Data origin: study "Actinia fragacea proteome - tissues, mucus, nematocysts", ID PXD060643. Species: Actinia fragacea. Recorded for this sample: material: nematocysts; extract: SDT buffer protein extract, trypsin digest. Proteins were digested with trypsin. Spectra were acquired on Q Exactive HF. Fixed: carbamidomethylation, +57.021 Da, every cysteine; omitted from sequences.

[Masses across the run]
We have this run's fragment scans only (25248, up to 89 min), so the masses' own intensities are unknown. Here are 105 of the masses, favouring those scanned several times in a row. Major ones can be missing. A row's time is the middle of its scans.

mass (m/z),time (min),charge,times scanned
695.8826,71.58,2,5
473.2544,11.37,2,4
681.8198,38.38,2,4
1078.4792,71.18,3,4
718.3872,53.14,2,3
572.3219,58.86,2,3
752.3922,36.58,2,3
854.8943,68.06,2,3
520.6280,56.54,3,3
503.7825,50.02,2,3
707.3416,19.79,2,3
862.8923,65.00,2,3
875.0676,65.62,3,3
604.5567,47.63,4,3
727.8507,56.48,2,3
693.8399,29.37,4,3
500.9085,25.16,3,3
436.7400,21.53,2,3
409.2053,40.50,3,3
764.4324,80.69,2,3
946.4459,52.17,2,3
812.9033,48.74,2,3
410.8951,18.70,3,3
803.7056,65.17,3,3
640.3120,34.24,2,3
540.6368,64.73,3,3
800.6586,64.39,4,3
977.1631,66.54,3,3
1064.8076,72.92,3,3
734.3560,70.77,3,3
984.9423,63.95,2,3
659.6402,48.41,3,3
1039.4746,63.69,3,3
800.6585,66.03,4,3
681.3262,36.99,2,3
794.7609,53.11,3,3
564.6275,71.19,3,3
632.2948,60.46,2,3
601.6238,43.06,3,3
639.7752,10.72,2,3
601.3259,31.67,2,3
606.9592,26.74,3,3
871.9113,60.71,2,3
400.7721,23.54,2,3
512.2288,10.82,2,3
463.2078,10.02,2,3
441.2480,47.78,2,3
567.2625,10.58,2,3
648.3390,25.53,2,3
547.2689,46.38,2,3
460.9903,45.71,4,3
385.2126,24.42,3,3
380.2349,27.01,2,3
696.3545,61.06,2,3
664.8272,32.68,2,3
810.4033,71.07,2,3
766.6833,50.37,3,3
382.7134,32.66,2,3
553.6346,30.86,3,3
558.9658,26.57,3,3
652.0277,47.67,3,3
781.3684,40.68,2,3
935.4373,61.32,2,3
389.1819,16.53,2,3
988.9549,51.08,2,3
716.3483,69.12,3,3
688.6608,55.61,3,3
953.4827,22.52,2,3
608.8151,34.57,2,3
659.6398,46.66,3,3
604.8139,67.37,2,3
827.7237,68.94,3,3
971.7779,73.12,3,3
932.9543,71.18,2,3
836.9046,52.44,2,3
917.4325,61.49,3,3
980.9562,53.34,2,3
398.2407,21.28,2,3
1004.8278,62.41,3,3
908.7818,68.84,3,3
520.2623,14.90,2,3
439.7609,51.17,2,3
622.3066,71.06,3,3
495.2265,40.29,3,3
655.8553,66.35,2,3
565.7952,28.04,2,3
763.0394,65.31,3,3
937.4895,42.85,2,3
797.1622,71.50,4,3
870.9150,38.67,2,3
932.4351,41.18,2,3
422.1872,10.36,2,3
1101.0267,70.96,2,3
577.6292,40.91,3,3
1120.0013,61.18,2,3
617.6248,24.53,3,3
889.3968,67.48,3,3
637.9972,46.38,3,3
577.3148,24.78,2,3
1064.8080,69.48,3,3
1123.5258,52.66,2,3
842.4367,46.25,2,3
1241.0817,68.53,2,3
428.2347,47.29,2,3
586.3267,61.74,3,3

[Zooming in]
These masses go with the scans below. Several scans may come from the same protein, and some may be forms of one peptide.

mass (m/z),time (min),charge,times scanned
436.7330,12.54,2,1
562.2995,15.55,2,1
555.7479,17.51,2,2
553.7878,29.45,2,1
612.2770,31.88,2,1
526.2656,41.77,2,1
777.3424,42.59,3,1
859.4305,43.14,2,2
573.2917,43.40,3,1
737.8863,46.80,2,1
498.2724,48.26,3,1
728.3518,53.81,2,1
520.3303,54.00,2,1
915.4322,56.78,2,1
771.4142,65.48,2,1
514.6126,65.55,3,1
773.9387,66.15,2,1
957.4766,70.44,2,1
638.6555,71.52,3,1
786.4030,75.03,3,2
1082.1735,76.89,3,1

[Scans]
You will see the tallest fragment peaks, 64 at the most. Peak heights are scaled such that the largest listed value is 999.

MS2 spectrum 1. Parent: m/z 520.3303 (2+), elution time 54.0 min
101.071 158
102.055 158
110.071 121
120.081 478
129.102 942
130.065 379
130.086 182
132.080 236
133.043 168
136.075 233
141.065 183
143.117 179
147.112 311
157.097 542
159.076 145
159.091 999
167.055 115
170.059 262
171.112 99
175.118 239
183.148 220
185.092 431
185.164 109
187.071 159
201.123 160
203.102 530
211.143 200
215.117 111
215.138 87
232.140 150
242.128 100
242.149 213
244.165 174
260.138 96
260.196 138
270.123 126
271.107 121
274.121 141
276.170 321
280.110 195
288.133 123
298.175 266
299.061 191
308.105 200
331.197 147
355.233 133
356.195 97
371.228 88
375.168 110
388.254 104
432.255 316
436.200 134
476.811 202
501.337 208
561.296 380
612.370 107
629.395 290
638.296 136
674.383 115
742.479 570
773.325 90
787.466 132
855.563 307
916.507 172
Putative peptide: SPLLQLQLK
Match confidence: secure, 99%
Protein: FERM domain-containing protein 8 (LOC116297022, A0A6P8I7H7, Actinia tenebrosa)
Labelled peaks:
ion	m/z
y_1-H2O+	129.102
y_6+	742.479
a_2+	157.097
b_2+	185.092
y_1+	147.112
y_7+	855.563
y_5+	629.395
b_3+	298.175
y_4+	501.337
y_8++	476.811
y_1-NH3+	130.086
imm. Q	101.071
y_2+	260.196
LLQ internal	355.233
y_5-NH3+	612.370
y_3+	388.254
y_3-NH3+	371.228

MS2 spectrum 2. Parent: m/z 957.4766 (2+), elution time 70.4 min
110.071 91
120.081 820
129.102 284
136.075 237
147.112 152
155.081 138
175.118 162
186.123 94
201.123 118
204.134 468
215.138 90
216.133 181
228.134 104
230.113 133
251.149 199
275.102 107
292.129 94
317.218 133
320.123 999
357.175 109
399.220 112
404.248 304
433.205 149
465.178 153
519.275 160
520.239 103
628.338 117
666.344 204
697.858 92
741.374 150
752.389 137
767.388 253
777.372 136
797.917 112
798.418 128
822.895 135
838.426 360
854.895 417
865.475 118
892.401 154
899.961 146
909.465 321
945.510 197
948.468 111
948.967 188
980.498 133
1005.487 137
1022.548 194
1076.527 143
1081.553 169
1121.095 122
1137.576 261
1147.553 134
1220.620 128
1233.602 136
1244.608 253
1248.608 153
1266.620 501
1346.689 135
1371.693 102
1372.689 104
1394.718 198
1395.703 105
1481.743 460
Putative peptide: DGFISKEDLAATFDSLGK
Match confidence: secure, 99%
Protein: a variant or close relative of Myosin regulatory light polypeptide 9-like (LOC116302469, A0A6P8ILE7, Actinia tenebrosa)
Labelled peaks:
ion	m/z
b_3+	320.123
imm. F	120.081
y_12+	1266.620
y_2+	204.134
y_14+	1481.743
y_8+	838.426
y_9+	909.465
y_4+	404.248
y_1-H2O+	129.102
y_11+	1137.576
y_7+	767.388
y_6+	666.344
y_13+	1394.718
y_10+	1022.548
parent-NH3++	948.967
SK internal	216.133
y_5+	519.275
b_8+	892.401
b_12+	1248.608
y_1+	147.112
y_14++	741.374
b_4+	433.205
y_17++	899.961
b_10+	1076.527
b_9+	1005.487
b_7+	777.372
b_11+	1147.553
y_3+	317.218
a_12+	1220.620
y_15++ M+1	798.418
IS internal	201.123
y_15++	797.917
parent-H2O++	948.468
b_5+	520.239
a_3+	292.129
y_2-H2O+	186.123
y_13++	697.858

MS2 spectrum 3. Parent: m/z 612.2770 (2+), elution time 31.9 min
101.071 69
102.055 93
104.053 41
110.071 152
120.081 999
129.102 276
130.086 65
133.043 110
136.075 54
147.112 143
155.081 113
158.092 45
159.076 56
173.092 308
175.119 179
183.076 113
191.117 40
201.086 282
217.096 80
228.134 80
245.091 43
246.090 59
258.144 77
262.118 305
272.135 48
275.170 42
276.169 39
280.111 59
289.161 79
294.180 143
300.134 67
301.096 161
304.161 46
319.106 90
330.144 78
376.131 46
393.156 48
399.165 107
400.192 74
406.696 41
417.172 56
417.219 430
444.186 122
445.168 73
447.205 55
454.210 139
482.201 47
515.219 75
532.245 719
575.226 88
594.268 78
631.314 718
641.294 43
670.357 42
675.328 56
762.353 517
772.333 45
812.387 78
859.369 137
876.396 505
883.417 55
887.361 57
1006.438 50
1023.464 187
Putative peptide: EAFNMVDQNR
Match confidence: secure, 99%
Protein: a variant or close relative of Myosin regulatory light polypeptide 9-like (LOC116302469, A0A6P8ILE7, Actinia tenebrosa)
Labelled peaks:
ion	m/z
imm. F	120.081
y_4+	532.245
y_5+	631.314
y_6+	762.353
y_7+	876.396
y_3+	417.219
a_2+	173.092
FN internal	262.118
b_2+	201.086
y_8+	1023.464
y_1+	175.119
y_7-NH3+	859.369
b_4-H2O+	444.186
b_2-H2O+	183.076
a_1+	102.055
b_5-H2O+	575.226
y_2+	289.161
b_3-H2O+	330.144
y_4-NH3+	515.219
y_3-NH3+	400.192
b_4-NH3+	445.168
imm. Q	101.071
NM internal	246.090
y_8-NH3+	1006.438
y_2-NH3+	272.135
FNM internal	393.156
y_1-NH3+	158.092
imm. M	104.053

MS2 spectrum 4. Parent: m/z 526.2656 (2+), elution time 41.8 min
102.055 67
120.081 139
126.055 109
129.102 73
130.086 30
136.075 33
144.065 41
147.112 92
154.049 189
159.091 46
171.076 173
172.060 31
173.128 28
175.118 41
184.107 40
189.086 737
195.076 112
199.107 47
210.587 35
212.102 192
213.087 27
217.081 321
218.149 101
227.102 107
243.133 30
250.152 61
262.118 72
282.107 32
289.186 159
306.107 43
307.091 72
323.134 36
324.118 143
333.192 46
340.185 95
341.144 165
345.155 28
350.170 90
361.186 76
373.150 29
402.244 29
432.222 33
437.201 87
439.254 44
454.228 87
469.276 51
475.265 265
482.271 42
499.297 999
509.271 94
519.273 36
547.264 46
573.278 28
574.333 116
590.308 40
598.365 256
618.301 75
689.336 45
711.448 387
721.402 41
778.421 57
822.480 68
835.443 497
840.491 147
Putative peptide: SEGGFVWAAK
Match confidence: secure, 99%
Protein: Isocitrate dehydrogenase [NADP] (LOC116303639, A0A6P8IQ88, Actinia tenebrosa)
Labelled peaks:
ion	m/z
a_2+	189.086
y_8+	835.443
b_2+	217.081
y_4+	475.265
y_3+	289.186
imm. F	120.081
y_5+	574.333
y_2+	218.149
y_1+	147.112
GGFV internal	361.186
y_1-H2O+	129.102
GGF internal	262.118
imm. E	102.055
y_7+	778.421
imm. W	159.091
y_6+	721.402
y_1-NH3+	130.086
Apparently also in the isolation window: NPELVPGIGR (2+, m/z 526.30): y_1+ 175.118, b_2+ 212.102, b_3+ 341.144, y_4+ 402.244, b_4+ 454.228, y_5+ 499.297, y_6+ 598.365, y_7+ 711.448, y_8+ 840.491

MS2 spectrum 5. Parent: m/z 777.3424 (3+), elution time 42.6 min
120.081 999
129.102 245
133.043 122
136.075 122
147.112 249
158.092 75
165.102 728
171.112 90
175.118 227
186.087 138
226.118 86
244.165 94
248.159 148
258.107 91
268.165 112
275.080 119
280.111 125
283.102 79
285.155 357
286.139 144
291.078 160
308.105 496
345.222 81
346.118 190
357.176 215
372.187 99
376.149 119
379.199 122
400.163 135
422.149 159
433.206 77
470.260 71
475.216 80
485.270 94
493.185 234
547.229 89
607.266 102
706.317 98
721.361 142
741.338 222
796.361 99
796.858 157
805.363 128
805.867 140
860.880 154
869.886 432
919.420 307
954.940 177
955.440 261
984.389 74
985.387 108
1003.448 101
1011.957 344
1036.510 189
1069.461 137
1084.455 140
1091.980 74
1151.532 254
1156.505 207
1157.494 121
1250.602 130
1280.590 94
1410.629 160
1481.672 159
Putative peptide: FCNAVEQACVDTVDRGEMTK
Match confidence: secure, 99%
Protein: Isocitrate dehydrogenase [NADP] (LOC116303639, A0A6P8IQ88, Actinia tenebrosa)
Labelled peaks:
ion	m/z
imm. F	120.081
b_2+	308.105
y_15++	869.886
NAV internal	285.155
y_18++	1011.957
y_16++	919.420
y_17++ M+1	955.440
y_10+	1151.532
y_1+	147.112
y_1-H2O+	129.102
b_4+	493.185
y_13++	741.338
VEQ internal	357.176
CNA internal	346.118
y_9+	1036.510
y_17++	954.940
y_12+	1410.629
b_3+	422.149
y_13+	1481.672
y_14-NH3++	796.858
y_15-H2O++	860.880
y_2+	248.159
y_6+	721.361
y_14++ M+1	805.867
NA internal	186.087
y_11+	1250.602
y_14++	805.363
a_2+	280.111
imm. C(cam)	133.043
y_3+	379.199
CN internal	275.080
y_18-NH3++	1003.448
y_14-H2O++	796.361
EQ internal	258.107
AV internal	171.112
NA-CO internal	158.092
y_19++	1091.980

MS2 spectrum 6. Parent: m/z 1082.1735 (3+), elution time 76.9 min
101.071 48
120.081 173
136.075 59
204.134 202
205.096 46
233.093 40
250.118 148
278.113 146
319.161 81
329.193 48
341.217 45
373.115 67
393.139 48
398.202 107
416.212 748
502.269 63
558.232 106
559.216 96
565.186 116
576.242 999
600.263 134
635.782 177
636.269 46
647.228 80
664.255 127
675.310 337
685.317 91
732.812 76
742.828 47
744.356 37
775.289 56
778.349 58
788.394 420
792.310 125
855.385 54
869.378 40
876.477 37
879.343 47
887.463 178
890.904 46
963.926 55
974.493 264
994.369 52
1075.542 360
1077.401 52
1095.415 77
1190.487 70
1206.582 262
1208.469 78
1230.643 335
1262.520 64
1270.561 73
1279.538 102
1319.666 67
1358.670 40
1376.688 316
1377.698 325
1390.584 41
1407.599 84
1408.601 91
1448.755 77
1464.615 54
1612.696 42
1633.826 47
Putative peptide: NYDGDVQSDTLAQGFGSLGLMTSVLVCPDGK
Match confidence: secure, 99%
Protein: Isocitrate dehydrogenase [NADP] (LOC116303639, A0A6P8IQ88, Actinia tenebrosa)
Labelled peaks:
ion	m/z
y_5+	576.242
y_4+	416.212
y_7+	788.394
y_10+	1075.542
y_6+	675.310
y_13+ M+1	1377.698
y_13+	1376.688
y_9+	974.493
y_11+	1206.582
y_2+	204.134
y_8+	887.463
imm. F	120.081
a_2+	250.118
b_2+	278.113
b_6+	664.255
b_7+	792.310
b_5+	565.186
y_4-H2O+	398.202
y_5-H2O+	558.232
b_12+	1279.538
y_5-NH3+	559.216
b_13+ M+1	1408.601
b_13+	1407.599
y_3+	319.161
b_6-NH3+	647.228
b_10+	1095.415
b_11-H2O+	1190.487
CPD internal	373.115
y_12+	1319.666
b_12-NH3+	1262.520
imm. Y	136.075
b_7-NH3+	775.289
b_14+	1464.615
b_10-H2O+	1077.401
b_9+	994.369
imm. Q	101.071
b_3+	393.139
y_16+	1633.826
b_8+	879.343
GF internal	205.096
MT internal	233.093
y_13-H2O+	1358.670

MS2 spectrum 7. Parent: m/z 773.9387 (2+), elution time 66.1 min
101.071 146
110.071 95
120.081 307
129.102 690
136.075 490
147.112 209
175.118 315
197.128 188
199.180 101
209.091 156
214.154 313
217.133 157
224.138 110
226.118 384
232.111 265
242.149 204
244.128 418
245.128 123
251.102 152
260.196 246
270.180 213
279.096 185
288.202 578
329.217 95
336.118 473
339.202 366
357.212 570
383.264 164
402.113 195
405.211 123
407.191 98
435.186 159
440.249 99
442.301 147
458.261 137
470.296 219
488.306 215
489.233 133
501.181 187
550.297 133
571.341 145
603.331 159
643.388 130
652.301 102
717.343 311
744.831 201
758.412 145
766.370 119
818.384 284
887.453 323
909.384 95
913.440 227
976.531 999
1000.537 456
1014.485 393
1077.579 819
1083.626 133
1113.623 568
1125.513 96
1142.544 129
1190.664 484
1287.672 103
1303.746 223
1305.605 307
Putative peptide: DKLITPYLDLDIK
Match confidence: secure, 99%
Protein: Isocitrate dehydrogenase [NADP] (LOC116303639, A0A6P8IQ88, Actinia tenebrosa)
Labelled peaks:
ion	m/z
y_8+	976.531
y_9+	1077.579
y_1-H2O+	129.102
b_3+	357.212
imm. Y	136.075
y_10+	1190.664
b_2+	244.128
b_2-H2O+	226.118
b_3-H2O+	339.202
PYLDLD internal	717.343
y_2+	260.196
y_11+	1303.746
b_4+	470.296
y_4+	488.306
y_1+	147.112
y_5+	603.331
a_4+	442.301
b_5+	571.341
PYLD internal	489.233
b_11+	1287.672
a_3+	329.217

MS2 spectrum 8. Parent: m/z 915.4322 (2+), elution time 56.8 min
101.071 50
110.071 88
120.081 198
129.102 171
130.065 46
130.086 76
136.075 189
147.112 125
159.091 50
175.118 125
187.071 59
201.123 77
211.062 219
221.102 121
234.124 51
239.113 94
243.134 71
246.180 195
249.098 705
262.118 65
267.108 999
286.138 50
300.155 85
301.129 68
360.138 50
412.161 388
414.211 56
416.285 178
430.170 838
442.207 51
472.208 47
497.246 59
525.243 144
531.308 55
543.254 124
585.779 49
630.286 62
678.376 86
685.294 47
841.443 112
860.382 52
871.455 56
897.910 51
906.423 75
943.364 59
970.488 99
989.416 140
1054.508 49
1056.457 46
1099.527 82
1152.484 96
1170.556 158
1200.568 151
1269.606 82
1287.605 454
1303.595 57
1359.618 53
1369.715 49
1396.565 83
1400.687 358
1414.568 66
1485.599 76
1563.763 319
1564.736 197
Putative peptide: EHYLSTEEYFDAVVK
Match confidence: secure, 99%
Protein: Isocitrate dehydrogenase [NADP] (LOC116303639, A0A6P8IQ88, Actinia tenebrosa)
Labelled peaks:
ion	m/z
b_2+	267.108
b_3+	430.170
b_2-H2O+	249.098
y_11+	1287.605
b_3-H2O+	412.161
y_12+	1400.687
y_13+	1563.763
imm. F	120.081
y_2+	246.180
imm. Y	136.075
y_4+	416.285
y_1-H2O+	129.102
y_10+	1200.568
b_4-H2O+	525.243
b_8+	989.416
y_1+	147.112
b_4+	543.254
y_7+	841.443
y_8+	970.488
b_9+	1152.484
a_2+	239.113
imm. H	110.071
y_6+	678.376
b_11-H2O+	1396.565
y_11-H2O+	1269.606
y_9+	1099.527
LS internal	201.123
b_12+	1485.599
y_1-NH3+	130.086
parent-H2O++	906.423
HY internal	301.129
b_11+	1414.568
b_5+	630.286
DA internal	187.071
HYL internal	414.211
y_5+	531.308
b_7+	860.382
TEE internal	360.138
DAV internal	286.138

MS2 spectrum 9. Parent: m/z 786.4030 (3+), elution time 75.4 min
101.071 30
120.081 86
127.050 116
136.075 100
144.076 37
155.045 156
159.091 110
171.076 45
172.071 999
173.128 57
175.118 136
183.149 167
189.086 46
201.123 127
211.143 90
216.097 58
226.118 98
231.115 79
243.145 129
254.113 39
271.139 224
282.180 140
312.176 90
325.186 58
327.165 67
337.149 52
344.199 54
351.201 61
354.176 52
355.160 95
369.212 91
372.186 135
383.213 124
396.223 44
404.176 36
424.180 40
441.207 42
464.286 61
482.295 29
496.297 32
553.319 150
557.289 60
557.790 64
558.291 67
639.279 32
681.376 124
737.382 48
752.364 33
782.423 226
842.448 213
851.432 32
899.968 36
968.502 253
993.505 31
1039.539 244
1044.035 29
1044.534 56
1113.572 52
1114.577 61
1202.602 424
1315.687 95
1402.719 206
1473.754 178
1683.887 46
Putative peptide: GNVTSTNPIASIYAWTQGLAHR
Match confidence: secure, 99%
Protein: Isocitrate dehydrogenase [NADP] (LOC116303639, A0A6P8IQ88, Actinia tenebrosa)
Labelled peaks:
ion	m/z
b_2+	172.071
y_10+	1202.602
y_8+	968.502
y_9+	1039.539
y_7+	782.423
b_3+	271.139
y_15++	842.448
y_12+	1402.719
y_13+	1473.754
PI-CO internal	183.149
b_2-NH3+	155.045
y_5+	553.319
PIA internal	282.180
y_1+	175.118
b_4+	372.186
a_3+	243.145
VT internal	201.123
y_6+	681.376
y_3+	383.213
imm. W	159.091
imm. Y	136.075
b_4-NH3+	355.160
y_11+	1315.687
PIAS internal	369.212
PI internal	211.143
y_2+	312.176
NPI internal	325.186
TN internal	216.097
VT-CO internal	173.128
y_19++ M+1	1044.534
b_4-H2O+	354.176
y_13++	737.382
TS internal	189.086
y_15+	1683.887
TS-H2O internal	171.076
NPIA internal	396.223
b_5-H2O+	441.207
b_3-NH3+	254.113
a_2+	144.076
TSTN internal	404.176
y_4+	496.297
y_18++	993.505
imm. Q	101.071
PIASI internal	482.295
y_19++	1044.035

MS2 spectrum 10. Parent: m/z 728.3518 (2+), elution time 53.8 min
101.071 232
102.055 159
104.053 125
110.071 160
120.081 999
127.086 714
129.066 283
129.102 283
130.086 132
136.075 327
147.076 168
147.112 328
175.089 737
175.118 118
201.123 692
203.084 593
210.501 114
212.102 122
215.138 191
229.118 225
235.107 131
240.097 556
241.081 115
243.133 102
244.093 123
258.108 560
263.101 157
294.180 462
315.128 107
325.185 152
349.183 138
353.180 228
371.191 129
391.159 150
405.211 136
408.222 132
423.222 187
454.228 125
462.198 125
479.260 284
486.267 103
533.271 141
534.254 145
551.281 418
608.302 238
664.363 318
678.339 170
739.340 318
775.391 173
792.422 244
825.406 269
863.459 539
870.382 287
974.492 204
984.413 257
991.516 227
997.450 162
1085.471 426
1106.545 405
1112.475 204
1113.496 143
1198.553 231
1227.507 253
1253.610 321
Putative peptide: AMFDQAQIQEFK
Match confidence: secure, 99%
Protein: Myosin regulatory light polypeptide 9-like (LOC116302469, A0A6P8ILE7, Actinia tenebrosa)
Labelled peaks:
ion	m/z
imm. F	120.081
a_2+	175.089
b_2+	203.084
QE internal	258.108
QE-H2O internal	240.097
y_7+	863.459
y_2+	294.180
y_4+	551.281
y_9+	1106.545
y_1+	147.112
y_10+	1253.610
y_5+	664.363
y_1-H2O+	129.102
y_6+	792.422
imm. Q	101.071
IQE-H2O internal	353.180
y_8+	991.516
y_8-NH3+	974.492
y_3+	423.222
y_6-NH3+	775.391
imm. E	102.055
FD internal	263.101
FDQ internal	391.159
y_4-NH3+	534.254
y_4-H2O+	533.271
y_3-H2O+	405.211
y_1-NH3+	130.086
FD-CO internal	235.107
IQE internal	371.191
FDQA internal	462.198
imm. M	104.053
DQ internal	244.093
DQA internal	315.128

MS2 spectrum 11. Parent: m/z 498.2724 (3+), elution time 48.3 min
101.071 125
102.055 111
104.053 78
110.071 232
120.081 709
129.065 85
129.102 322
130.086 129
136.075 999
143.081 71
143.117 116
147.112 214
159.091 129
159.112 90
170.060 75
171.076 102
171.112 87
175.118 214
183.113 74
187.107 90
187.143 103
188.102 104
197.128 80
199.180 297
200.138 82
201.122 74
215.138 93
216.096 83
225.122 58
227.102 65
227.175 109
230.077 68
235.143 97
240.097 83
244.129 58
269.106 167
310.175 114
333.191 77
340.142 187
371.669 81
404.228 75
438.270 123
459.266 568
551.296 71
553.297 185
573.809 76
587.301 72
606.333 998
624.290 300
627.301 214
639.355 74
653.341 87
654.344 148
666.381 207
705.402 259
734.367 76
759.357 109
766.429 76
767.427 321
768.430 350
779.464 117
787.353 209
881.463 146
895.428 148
Putative peptide: NTLEQQLLDKYK
Match confidence: secure, 99%
Protein: FERM domain-containing protein 8 (LOC116297022, A0A6P8I7H7, Actinia tenebrosa)
Labelled peaks:
ion	m/z
imm. Y	136.075
y_1-H2O+	129.102
y_1+	147.112
y_5+	666.381
y_4+	553.297
y_1-NH3+	130.086
imm. Q	101.071
y_3+	438.270
y_6+	779.464
y_2+	310.175
imm. E	102.055
a_2+	188.102
b_2+	216.096
y_9-H2O++	573.809
y_10++	639.355

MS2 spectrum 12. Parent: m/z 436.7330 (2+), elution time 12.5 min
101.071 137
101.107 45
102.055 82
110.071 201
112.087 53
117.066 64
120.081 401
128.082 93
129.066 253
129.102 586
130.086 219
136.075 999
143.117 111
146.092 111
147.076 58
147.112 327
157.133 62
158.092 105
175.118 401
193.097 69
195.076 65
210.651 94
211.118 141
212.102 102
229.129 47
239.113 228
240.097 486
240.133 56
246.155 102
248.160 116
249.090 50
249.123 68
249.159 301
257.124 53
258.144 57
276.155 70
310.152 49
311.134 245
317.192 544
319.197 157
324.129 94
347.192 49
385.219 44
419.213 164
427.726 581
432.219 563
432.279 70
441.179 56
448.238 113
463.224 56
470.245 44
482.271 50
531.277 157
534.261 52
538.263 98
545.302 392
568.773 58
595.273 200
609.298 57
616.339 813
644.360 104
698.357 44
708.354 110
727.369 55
Putative peptide: QQALDAAR
Match confidence: secure, 99%
Protein: Procollagen galactosyltransferase 1-like isoform X1 (LOC116297696, A0A6P8I210, Actinia tenebrosa)
Labelled peaks:
ion	m/z
y_6+	616.339
parent-H2O++	427.726
y_4+	432.219
y_3+	317.192
b_2-NH3+	240.097
y_1+	175.118
y_5+	545.302
b_3-NH3+	311.134
b_2-H2O+	239.113
a_1+	101.071
y_1-NH3+	158.092
y_2+	246.155
b_5-H2O+	538.263
b_6-H2O+	609.298
y_7-NH3+	727.369
b_2+	257.124
imm. R-NH3	112.087
b_3-H2O+	310.152
a_2+	229.129

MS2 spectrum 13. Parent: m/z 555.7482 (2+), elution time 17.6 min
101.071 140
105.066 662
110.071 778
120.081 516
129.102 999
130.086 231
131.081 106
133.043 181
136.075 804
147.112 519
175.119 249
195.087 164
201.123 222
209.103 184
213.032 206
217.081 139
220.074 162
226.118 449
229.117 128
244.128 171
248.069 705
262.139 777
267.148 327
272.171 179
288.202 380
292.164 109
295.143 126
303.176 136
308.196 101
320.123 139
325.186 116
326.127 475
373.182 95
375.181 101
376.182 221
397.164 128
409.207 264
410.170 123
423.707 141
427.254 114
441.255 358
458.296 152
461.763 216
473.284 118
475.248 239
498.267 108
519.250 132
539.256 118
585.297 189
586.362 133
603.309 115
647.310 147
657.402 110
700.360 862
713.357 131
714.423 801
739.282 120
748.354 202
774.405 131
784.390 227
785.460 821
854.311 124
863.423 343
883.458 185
Putative peptide: SCYPQVNDK
Match confidence: secure, 99%
Protein: Uncharacterized protein LOC116303283 isoform X1 (LOC116303283, A0A6P8IP50, Actinia tenebrosa)
Labelled peaks:
ion	m/z
y_1-H2O+	129.102
y_6+	700.360
imm. Y	136.075
y_2+	262.139
b_2+	248.069
y_1+	147.112
y_7+	863.423
y_4+	475.248
y_1-NH3+	130.086
y_3+	376.182
y_5-H2O+	585.297
imm. C(cam)	133.043
y_2-H2O+	244.128
a_2+	220.074
imm. Q	101.071
PQV internal	325.186
y_5+	603.309

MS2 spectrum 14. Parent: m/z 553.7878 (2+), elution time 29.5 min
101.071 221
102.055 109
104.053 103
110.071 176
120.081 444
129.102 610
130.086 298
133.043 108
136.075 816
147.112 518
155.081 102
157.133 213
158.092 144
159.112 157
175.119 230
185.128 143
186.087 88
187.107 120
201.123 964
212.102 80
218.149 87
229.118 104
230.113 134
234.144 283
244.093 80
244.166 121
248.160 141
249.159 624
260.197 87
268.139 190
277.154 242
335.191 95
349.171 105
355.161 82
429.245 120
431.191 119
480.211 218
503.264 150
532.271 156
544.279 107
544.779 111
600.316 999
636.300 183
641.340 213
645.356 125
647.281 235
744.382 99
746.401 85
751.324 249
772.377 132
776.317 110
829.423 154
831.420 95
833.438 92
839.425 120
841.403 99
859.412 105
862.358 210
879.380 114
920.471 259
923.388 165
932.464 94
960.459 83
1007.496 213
Putative peptide: (-17.03)-QRPLYMSTK
Match confidence: secure, 99%
Protein: Isocitrate dehydrogenase [NADP] (LOC116303639, A0A6P8IQ88, Actinia tenebrosa)
Labelled peaks:
ion	m/z
imm. Y	136.075
y_1-H2O+	129.102
y_1+	147.112
y_1-NH3+	130.086
imm. Q	101.071
b_5+	641.340
b_2+	268.139
y_2+	248.160
b_6+	772.377
y_7+	839.425
parent-H2O++	544.779
b_7+	859.412
imm. M	104.053
b_7-H2O+	841.403
a_6+	744.382
y_3+	335.191
a_7+	831.420
a_8+	932.464
b_8+	960.459

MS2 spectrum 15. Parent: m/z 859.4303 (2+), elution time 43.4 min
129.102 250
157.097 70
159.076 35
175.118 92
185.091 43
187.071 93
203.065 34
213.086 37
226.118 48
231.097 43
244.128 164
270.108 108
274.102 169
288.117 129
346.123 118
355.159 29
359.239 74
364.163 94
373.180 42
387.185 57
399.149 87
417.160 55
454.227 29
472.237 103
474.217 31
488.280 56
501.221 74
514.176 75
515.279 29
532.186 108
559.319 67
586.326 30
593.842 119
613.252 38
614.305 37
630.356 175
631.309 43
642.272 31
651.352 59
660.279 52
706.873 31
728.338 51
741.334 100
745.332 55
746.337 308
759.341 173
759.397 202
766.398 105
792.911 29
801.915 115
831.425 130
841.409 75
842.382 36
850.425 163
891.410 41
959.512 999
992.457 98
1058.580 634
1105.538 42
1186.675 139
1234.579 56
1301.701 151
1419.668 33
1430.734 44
Putative peptide: DATEDKVTVEAAEAIR
Match confidence: secure, 99%
Protein: Isocitrate dehydrogenase [NADP] (LOC116303639, A0A6P8IQ88, Actinia tenebrosa)
Labelled peaks:
ion	m/z
y_9+	959.512
y_10+	1058.580
y_7+	759.397
y_6+	630.356
b_7+	759.341
DK internal	244.128
parent-H2O++	850.425
y_12+	1301.701
y_11+	1186.675
b_3+	288.117
y_11++	593.842
TED internal	346.123
y_15++	801.915
b_5+	532.186
b_3-H2O+	270.108
y_14++	766.398
EDKV internal	472.237
b_7-H2O+	741.334
b_2+	187.071
y_1+	175.118
b_4-H2O+	399.149
b_5-H2O+	514.176
y_3+	359.239
y_5+	559.319
y_12++	651.352
y_4+	488.280
b_4+	417.160
b_6+	660.279
y_13+	1430.734
TE internal	231.097
TE-H2O internal	213.086
b_8-H2O+	842.382
a_2+	159.076
y_13-H2O++	706.873
b_6-H2O+	642.272
TEDK internal	474.217
y_15-H2O++	792.911

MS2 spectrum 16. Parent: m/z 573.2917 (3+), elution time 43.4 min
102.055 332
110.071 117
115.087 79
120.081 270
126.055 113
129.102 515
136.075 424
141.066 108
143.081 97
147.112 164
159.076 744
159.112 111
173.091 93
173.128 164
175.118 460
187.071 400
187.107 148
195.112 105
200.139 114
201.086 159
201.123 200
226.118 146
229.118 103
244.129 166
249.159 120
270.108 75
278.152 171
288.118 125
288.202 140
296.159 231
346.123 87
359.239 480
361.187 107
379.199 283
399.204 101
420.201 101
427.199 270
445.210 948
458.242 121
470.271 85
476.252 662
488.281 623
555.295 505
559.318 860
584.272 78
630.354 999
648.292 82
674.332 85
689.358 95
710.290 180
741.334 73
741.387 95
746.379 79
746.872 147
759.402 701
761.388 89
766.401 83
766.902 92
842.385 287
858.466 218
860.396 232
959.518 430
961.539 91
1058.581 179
Same neutral mass as scan 15, at another charge and at about the same time. The peaks in common include scan 15's y_3+, y_4+, y_5+, y_6+, y_7+, y_9+, y_10+ and y_14++.
Putative peptide: DATEDKVTVEAAEAIR
Match confidence: secure, 99%
Protein: Isocitrate dehydrogenase [NADP] (LOC116303639, A0A6P8IQ88, Actinia tenebrosa)
Labelled peaks:
ion	m/z
y_6+	630.354
y_5+	559.318
a_2+	159.076
y_7+	759.402
y_4+	488.281
y_3+	359.239
y_1+	175.118
y_9+	959.518
b_2+	187.071
imm. E	102.055
b_8-H2O+	842.385
b_8+	860.396
y_8+	858.466
VT internal	201.123
y_10+	1058.581
DK internal	244.129
VT-CO internal	173.128
EA internal	201.086
y_2+	288.202
b_3+	288.118
VE internal	229.118
AA internal	143.081
y_7-H2O+	741.387
AT internal	173.091
y_14++ M+1	766.902
TED internal	346.123
y_4-H2O+	470.271
y_14++	766.401
AA-CO internal	115.087
b_3-H2O+	270.108
b_7-H2O+	741.334

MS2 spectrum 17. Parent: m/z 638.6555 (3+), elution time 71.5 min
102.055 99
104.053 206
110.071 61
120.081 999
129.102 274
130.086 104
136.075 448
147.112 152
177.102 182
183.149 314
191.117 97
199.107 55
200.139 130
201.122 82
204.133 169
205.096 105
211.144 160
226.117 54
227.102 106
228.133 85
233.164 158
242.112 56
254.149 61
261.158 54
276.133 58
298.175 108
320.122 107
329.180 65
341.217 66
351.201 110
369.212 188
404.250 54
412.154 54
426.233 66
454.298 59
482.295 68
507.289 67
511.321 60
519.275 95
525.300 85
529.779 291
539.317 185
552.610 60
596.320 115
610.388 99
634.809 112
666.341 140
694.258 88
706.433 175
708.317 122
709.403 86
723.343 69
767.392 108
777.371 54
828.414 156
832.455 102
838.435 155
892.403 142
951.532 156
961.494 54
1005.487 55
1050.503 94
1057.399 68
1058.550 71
The same neutral mass as scan 2, in a different charge state. Recurring here: scan 2's b_9+, y_1+, y_2+, y_4+, y_5+, y_6+, y_7+ and y_8+.
Putative peptide: DGFISKEDLAATFDSLGK
Match confidence: secure, 99%
Protein: a variant or close relative of Myosin regulatory light polypeptide 9-like (LOC116302469, A0A6P8ILE7, Actinia tenebrosa)
Labelled peaks:
ion	m/z
imm. F	120.081
y_1-H2O+	129.102
y_2+	204.133
y_8+	838.435
y_1+	147.112
b_8+	892.403
y_6+	666.341
y_7+	767.392
b_3+	320.122
y_1-NH3+	130.086
imm. E	102.055
y_5+	519.275
b_9+	1005.487
b_7+	777.371
y_4+	404.250

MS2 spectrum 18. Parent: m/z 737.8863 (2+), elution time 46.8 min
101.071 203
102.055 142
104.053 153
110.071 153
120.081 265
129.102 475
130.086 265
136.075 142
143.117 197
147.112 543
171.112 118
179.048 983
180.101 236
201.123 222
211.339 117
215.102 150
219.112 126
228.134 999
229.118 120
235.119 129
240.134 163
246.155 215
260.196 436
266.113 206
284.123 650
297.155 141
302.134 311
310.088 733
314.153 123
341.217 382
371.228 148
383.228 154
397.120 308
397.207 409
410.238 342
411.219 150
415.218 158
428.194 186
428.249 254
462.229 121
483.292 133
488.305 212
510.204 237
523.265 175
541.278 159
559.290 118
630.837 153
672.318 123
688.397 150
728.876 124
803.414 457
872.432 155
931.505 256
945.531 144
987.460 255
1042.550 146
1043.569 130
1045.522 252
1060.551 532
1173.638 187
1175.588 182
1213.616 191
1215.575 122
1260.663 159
Putative peptide: (+42.01)-ATSIEKAEDVELK
Match confidence: secure, 99%
Protein: FERM domain-containing protein 8 (LOC116297022, A0A6P8I7H7, Actinia tenebrosa)
Labelled peaks:
ion	m/z
b_3-H2O+	284.123
y_1+	147.112
y_9+	1060.551
y_1-H2O+	129.102
y_7+	803.414
y_2+	260.196
b_4-H2O+	397.207
b_3+	302.134
y_1-NH3+	130.086
y_8+	931.505
b_9+	987.460
y_4+	488.305
y_10+	1173.638
y_11+	1260.663
b_4+	415.218
b_8+	872.432
y_11++	630.837
b_2+	215.102
y_3-H2O+	371.228
imm. E	102.055
parent-H2O++	728.876
b_11+	1215.575

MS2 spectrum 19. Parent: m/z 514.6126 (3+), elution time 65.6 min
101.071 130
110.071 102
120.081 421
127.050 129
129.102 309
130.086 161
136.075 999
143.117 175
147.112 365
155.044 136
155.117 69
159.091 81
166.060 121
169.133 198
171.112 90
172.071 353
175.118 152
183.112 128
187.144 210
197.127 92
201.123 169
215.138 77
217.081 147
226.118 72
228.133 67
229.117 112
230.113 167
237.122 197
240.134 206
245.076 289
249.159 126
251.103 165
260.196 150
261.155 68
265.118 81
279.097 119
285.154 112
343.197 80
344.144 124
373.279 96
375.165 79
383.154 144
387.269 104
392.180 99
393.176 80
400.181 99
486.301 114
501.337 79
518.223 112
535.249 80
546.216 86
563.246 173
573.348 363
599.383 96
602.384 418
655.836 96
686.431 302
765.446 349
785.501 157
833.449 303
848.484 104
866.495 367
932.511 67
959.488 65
Putative peptide: GNIDYITYTQILK
Match confidence: secure, 99%
Protein: Myosin regulatory light polypeptide 9-like (LOC116302469, A0A6P8ILE7, Actinia tenebrosa)
Labelled peaks:
ion	m/z
imm. Y	136.075
y_5+	602.384
y_7+	866.495
y_1+	147.112
b_2+	172.071
y_6+	765.446
y_1-H2O+	129.102
y_3++	187.144
TY-CO internal	237.122
b_5+	563.246
ID-CO internal	201.123
TQ internal	230.113
DY-CO internal	251.103
y_1-NH3+	130.086
y_2+	260.196
b_4-NH3+	383.154
b_2-NH3+	155.044
imm. Q	101.071
DY internal	279.097
b_3+	285.154
ID internal	229.117
y_7-H2O+	848.484
b_4+	400.181
IDY internal	392.180
y_3+	373.279
IT-H2O internal	197.127
b_5-NH3+	546.216
TY internal	265.118
YTQ internal	393.176
TQI internal	343.197
a_5+	535.249
YTQ-H2O internal	375.165
y_4+	501.337
IT internal	215.138
NI internal	228.133

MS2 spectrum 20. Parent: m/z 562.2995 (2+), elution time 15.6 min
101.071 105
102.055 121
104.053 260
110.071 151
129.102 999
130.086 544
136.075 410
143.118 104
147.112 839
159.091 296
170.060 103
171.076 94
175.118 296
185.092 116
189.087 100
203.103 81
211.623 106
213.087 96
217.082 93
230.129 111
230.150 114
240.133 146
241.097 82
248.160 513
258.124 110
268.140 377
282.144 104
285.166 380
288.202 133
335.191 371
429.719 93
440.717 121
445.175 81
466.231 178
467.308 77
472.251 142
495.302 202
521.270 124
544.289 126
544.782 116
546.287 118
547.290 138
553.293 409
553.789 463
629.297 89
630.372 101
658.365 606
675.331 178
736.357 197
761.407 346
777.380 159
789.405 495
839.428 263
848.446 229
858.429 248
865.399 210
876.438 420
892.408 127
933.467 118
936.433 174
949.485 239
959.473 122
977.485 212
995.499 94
Compared with scan 14, this peptide measures about 17.02 Da heavier. Shared peaks include that scan's y_1+, y_2+, y_3+ and y_7+. Moved by the same mass: that scan's b_2+ to 285.166, b_5+ to 658.365, b_6+ to 789.405, b_7+ to 876.438, b_8+ to 977.485.
Putative peptide: QRPLYMSTK
Match confidence: secure, 99%
Protein: Isocitrate dehydrogenase [NADP] (LOC116303639, A0A6P8IQ88, Actinia tenebrosa)
Labelled peaks:
ion	m/z
y_1-H2O+	129.102
y_1+	147.112
b_5+	658.365
y_1-NH3+	130.086
y_2+	248.160
b_6+	789.405
parent-NH3++	553.789
b_7+	876.438
imm. Y	136.075
parent-H2O++	553.293
b_2+	285.166
b_2-NH3+	268.140
y_3+	335.191
a_6+	761.407
y_7+	839.428
imm. M	104.053
b_7-H2O+	858.429
a_8+	949.485
a_7+	848.446
b_8+	977.485
b_4+	495.302
y_4+	466.231
b_8-H2O+	959.473
y_2-H2O+	230.150
a_1+	101.071
a_5+	630.372
ST internal	189.087
ST-H2O internal	171.076
b_7-H2O++	429.719
y_5+	629.297
a_4+	467.308

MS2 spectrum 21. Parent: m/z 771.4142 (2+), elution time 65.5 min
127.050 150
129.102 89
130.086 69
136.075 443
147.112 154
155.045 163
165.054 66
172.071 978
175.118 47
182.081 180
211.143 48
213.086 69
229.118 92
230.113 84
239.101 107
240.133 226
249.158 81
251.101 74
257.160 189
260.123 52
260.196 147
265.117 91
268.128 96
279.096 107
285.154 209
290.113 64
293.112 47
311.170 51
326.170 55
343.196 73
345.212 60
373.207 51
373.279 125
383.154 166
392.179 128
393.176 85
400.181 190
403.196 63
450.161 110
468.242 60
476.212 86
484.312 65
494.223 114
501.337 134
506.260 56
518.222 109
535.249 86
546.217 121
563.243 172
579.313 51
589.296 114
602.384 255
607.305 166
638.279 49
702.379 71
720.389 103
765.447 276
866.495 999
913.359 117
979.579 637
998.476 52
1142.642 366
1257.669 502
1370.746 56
Same neutral mass as scan 19, in a different charge state and at about the same time. Recurring here: that scan's b_5+, y_1+, y_2+, y_3+, y_4+, y_5+, y_6+ and y_7+.
Putative peptide: GNIDYITYTQILK
Match confidence: secure, 99%
Protein: Myosin regulatory light polypeptide 9-like (LOC116302469, A0A6P8ILE7, Actinia tenebrosa)
Labelled peaks:
ion	m/z
y_7+	866.495
b_2+	172.071
y_8+	979.579
y_10+	1257.669
imm. Y	136.075
y_9+	1142.642
y_6+	765.447
y_5+	602.384
b_3+	285.154
b_4+	400.181
a_3+	257.160
b_5+	563.243
b_4-NH3+	383.154
b_2-NH3+	155.045
y_1+	147.112
y_2+	260.196
y_4+	501.337
IDY internal	392.179
y_3+	373.279
b_5-NH3+	546.217
TYTQ internal	494.223
DY internal	279.096
b_3-NH3+	268.128
ID internal	229.118
TY internal	265.117
y_1-H2O+	129.102
a_5+	535.249
YTQ internal	393.176
TQ internal	230.113
DY-CO internal	251.101
TQI internal	343.196
y_1-NH3+	130.086
y_4-NH3+	484.312
y_11+	1370.746
YTQI internal	506.260

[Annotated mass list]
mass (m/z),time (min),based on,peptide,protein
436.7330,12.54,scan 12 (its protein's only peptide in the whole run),QQALDAAR,Procollagen galactosyltransferase 1-like isoform X1 (A0A6P8I210) (rests on one peptide)
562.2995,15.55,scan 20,QRPLYMSTK,Isocitrate dehydrogenase [NADP] (A0A6P8IQ88)
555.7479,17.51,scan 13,SCYPQVNDK,Uncharacterized protein LOC116303283 isoform X1 (A0A6P8IP50)
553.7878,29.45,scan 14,(-17.03)-QRPLYMSTK,Isocitrate dehydrogenase [NADP] (A0A6P8IQ88)
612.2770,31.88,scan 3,EAFNMVDQNR,a variant or close relative of Myosin regulatory light polypeptide 9-like (A0A6P8ILE7)
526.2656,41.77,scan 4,SEGGFVWAAK,Isocitrate dehydrogenase [NADP] (A0A6P8IQ88)
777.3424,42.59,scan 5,FCNAVEQACVDTVDRGEMTK,Isocitrate dehydrogenase [NADP] (A0A6P8IQ88)
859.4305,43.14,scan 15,DATEDKVTVEAAEAIR,Isocitrate dehydrogenase [NADP] (A0A6P8IQ88)
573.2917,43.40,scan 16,DATEDKVTVEAAEAIR,Isocitrate dehydrogenase [NADP] (A0A6P8IQ88)
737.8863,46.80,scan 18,(+42.01)-ATSIEKAEDVELK,FERM domain-containing protein 8 (A0A6P8I7H7)
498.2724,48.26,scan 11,NTLEQQLLDKYK,FERM domain-containing protein 8 (A0A6P8I7H7)
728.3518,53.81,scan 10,AMFDQAQIQEFK,Myosin regulatory light polypeptide 9-like (A0A6P8ILE7)
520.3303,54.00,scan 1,SPLLQLQLK,FERM domain-containing protein 8 (A0A6P8I7H7)
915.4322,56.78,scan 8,EHYLSTEEYFDAVVK,Isocitrate dehydrogenase [NADP] (A0A6P8IQ88)
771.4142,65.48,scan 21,GNIDYITYTQILK,Myosin regulatory light polypeptide 9-like (A0A6P8ILE7)
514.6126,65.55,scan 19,GNIDYITYTQILK,Myosin regulatory light polypeptide 9-like (A0A6P8ILE7)
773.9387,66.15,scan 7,DKLITPYLDLDIK,Isocitrate dehydrogenase [NADP] (A0A6P8IQ88)
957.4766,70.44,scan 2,DGFISKEDLAATFDSLGK,a variant or close relative of Myosin regulatory light polypeptide 9-like (A0A6P8ILE7)
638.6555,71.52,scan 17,DGFISKEDLAATFDSLGK,a variant or close relative of Myosin regulatory light polypeptide 9-like (A0A6P8ILE7)
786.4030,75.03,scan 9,GNVTSTNPIASIYAWTQGLAHR,Isocitrate dehydrogenase [NADP] (A0A6P8IQ88)
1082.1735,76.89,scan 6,NYDGDVQSDTLAQGFGSLGLMTSVLVCPDGK,Isocitrate dehydrogenase [NADP] (A0A6P8IQ88)

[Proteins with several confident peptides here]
- Scans 1, 11 and 18: 3 peptides of FERM domain-containing protein 8 (LOC116297022, A0A6P8I7H7, Actinia tenebrosa). These scans cover residues 29-41, 165-173 and 305-316 of its 516 residues.
- Scans 2, 3, 10, 17, 19 and 21: 4 peptides of Myosin regulatory light polypeptide 9-like (LOC116302469, A0A6P8ILE7, Actinia tenebrosa) or of its close relatives.
- Scans 4, 5, 6, 7, 8, 9, 14, 15, 16 and 20: 8 peptides of Isocitrate dehydrogenase [NADP] (LOC116303639, A0A6P8IQ88, Actinia tenebrosa). These scans cover residues 66-78, 88-103, 241-249, 298-338, 359-380, 392-411 and 426-440 of its 448 residues.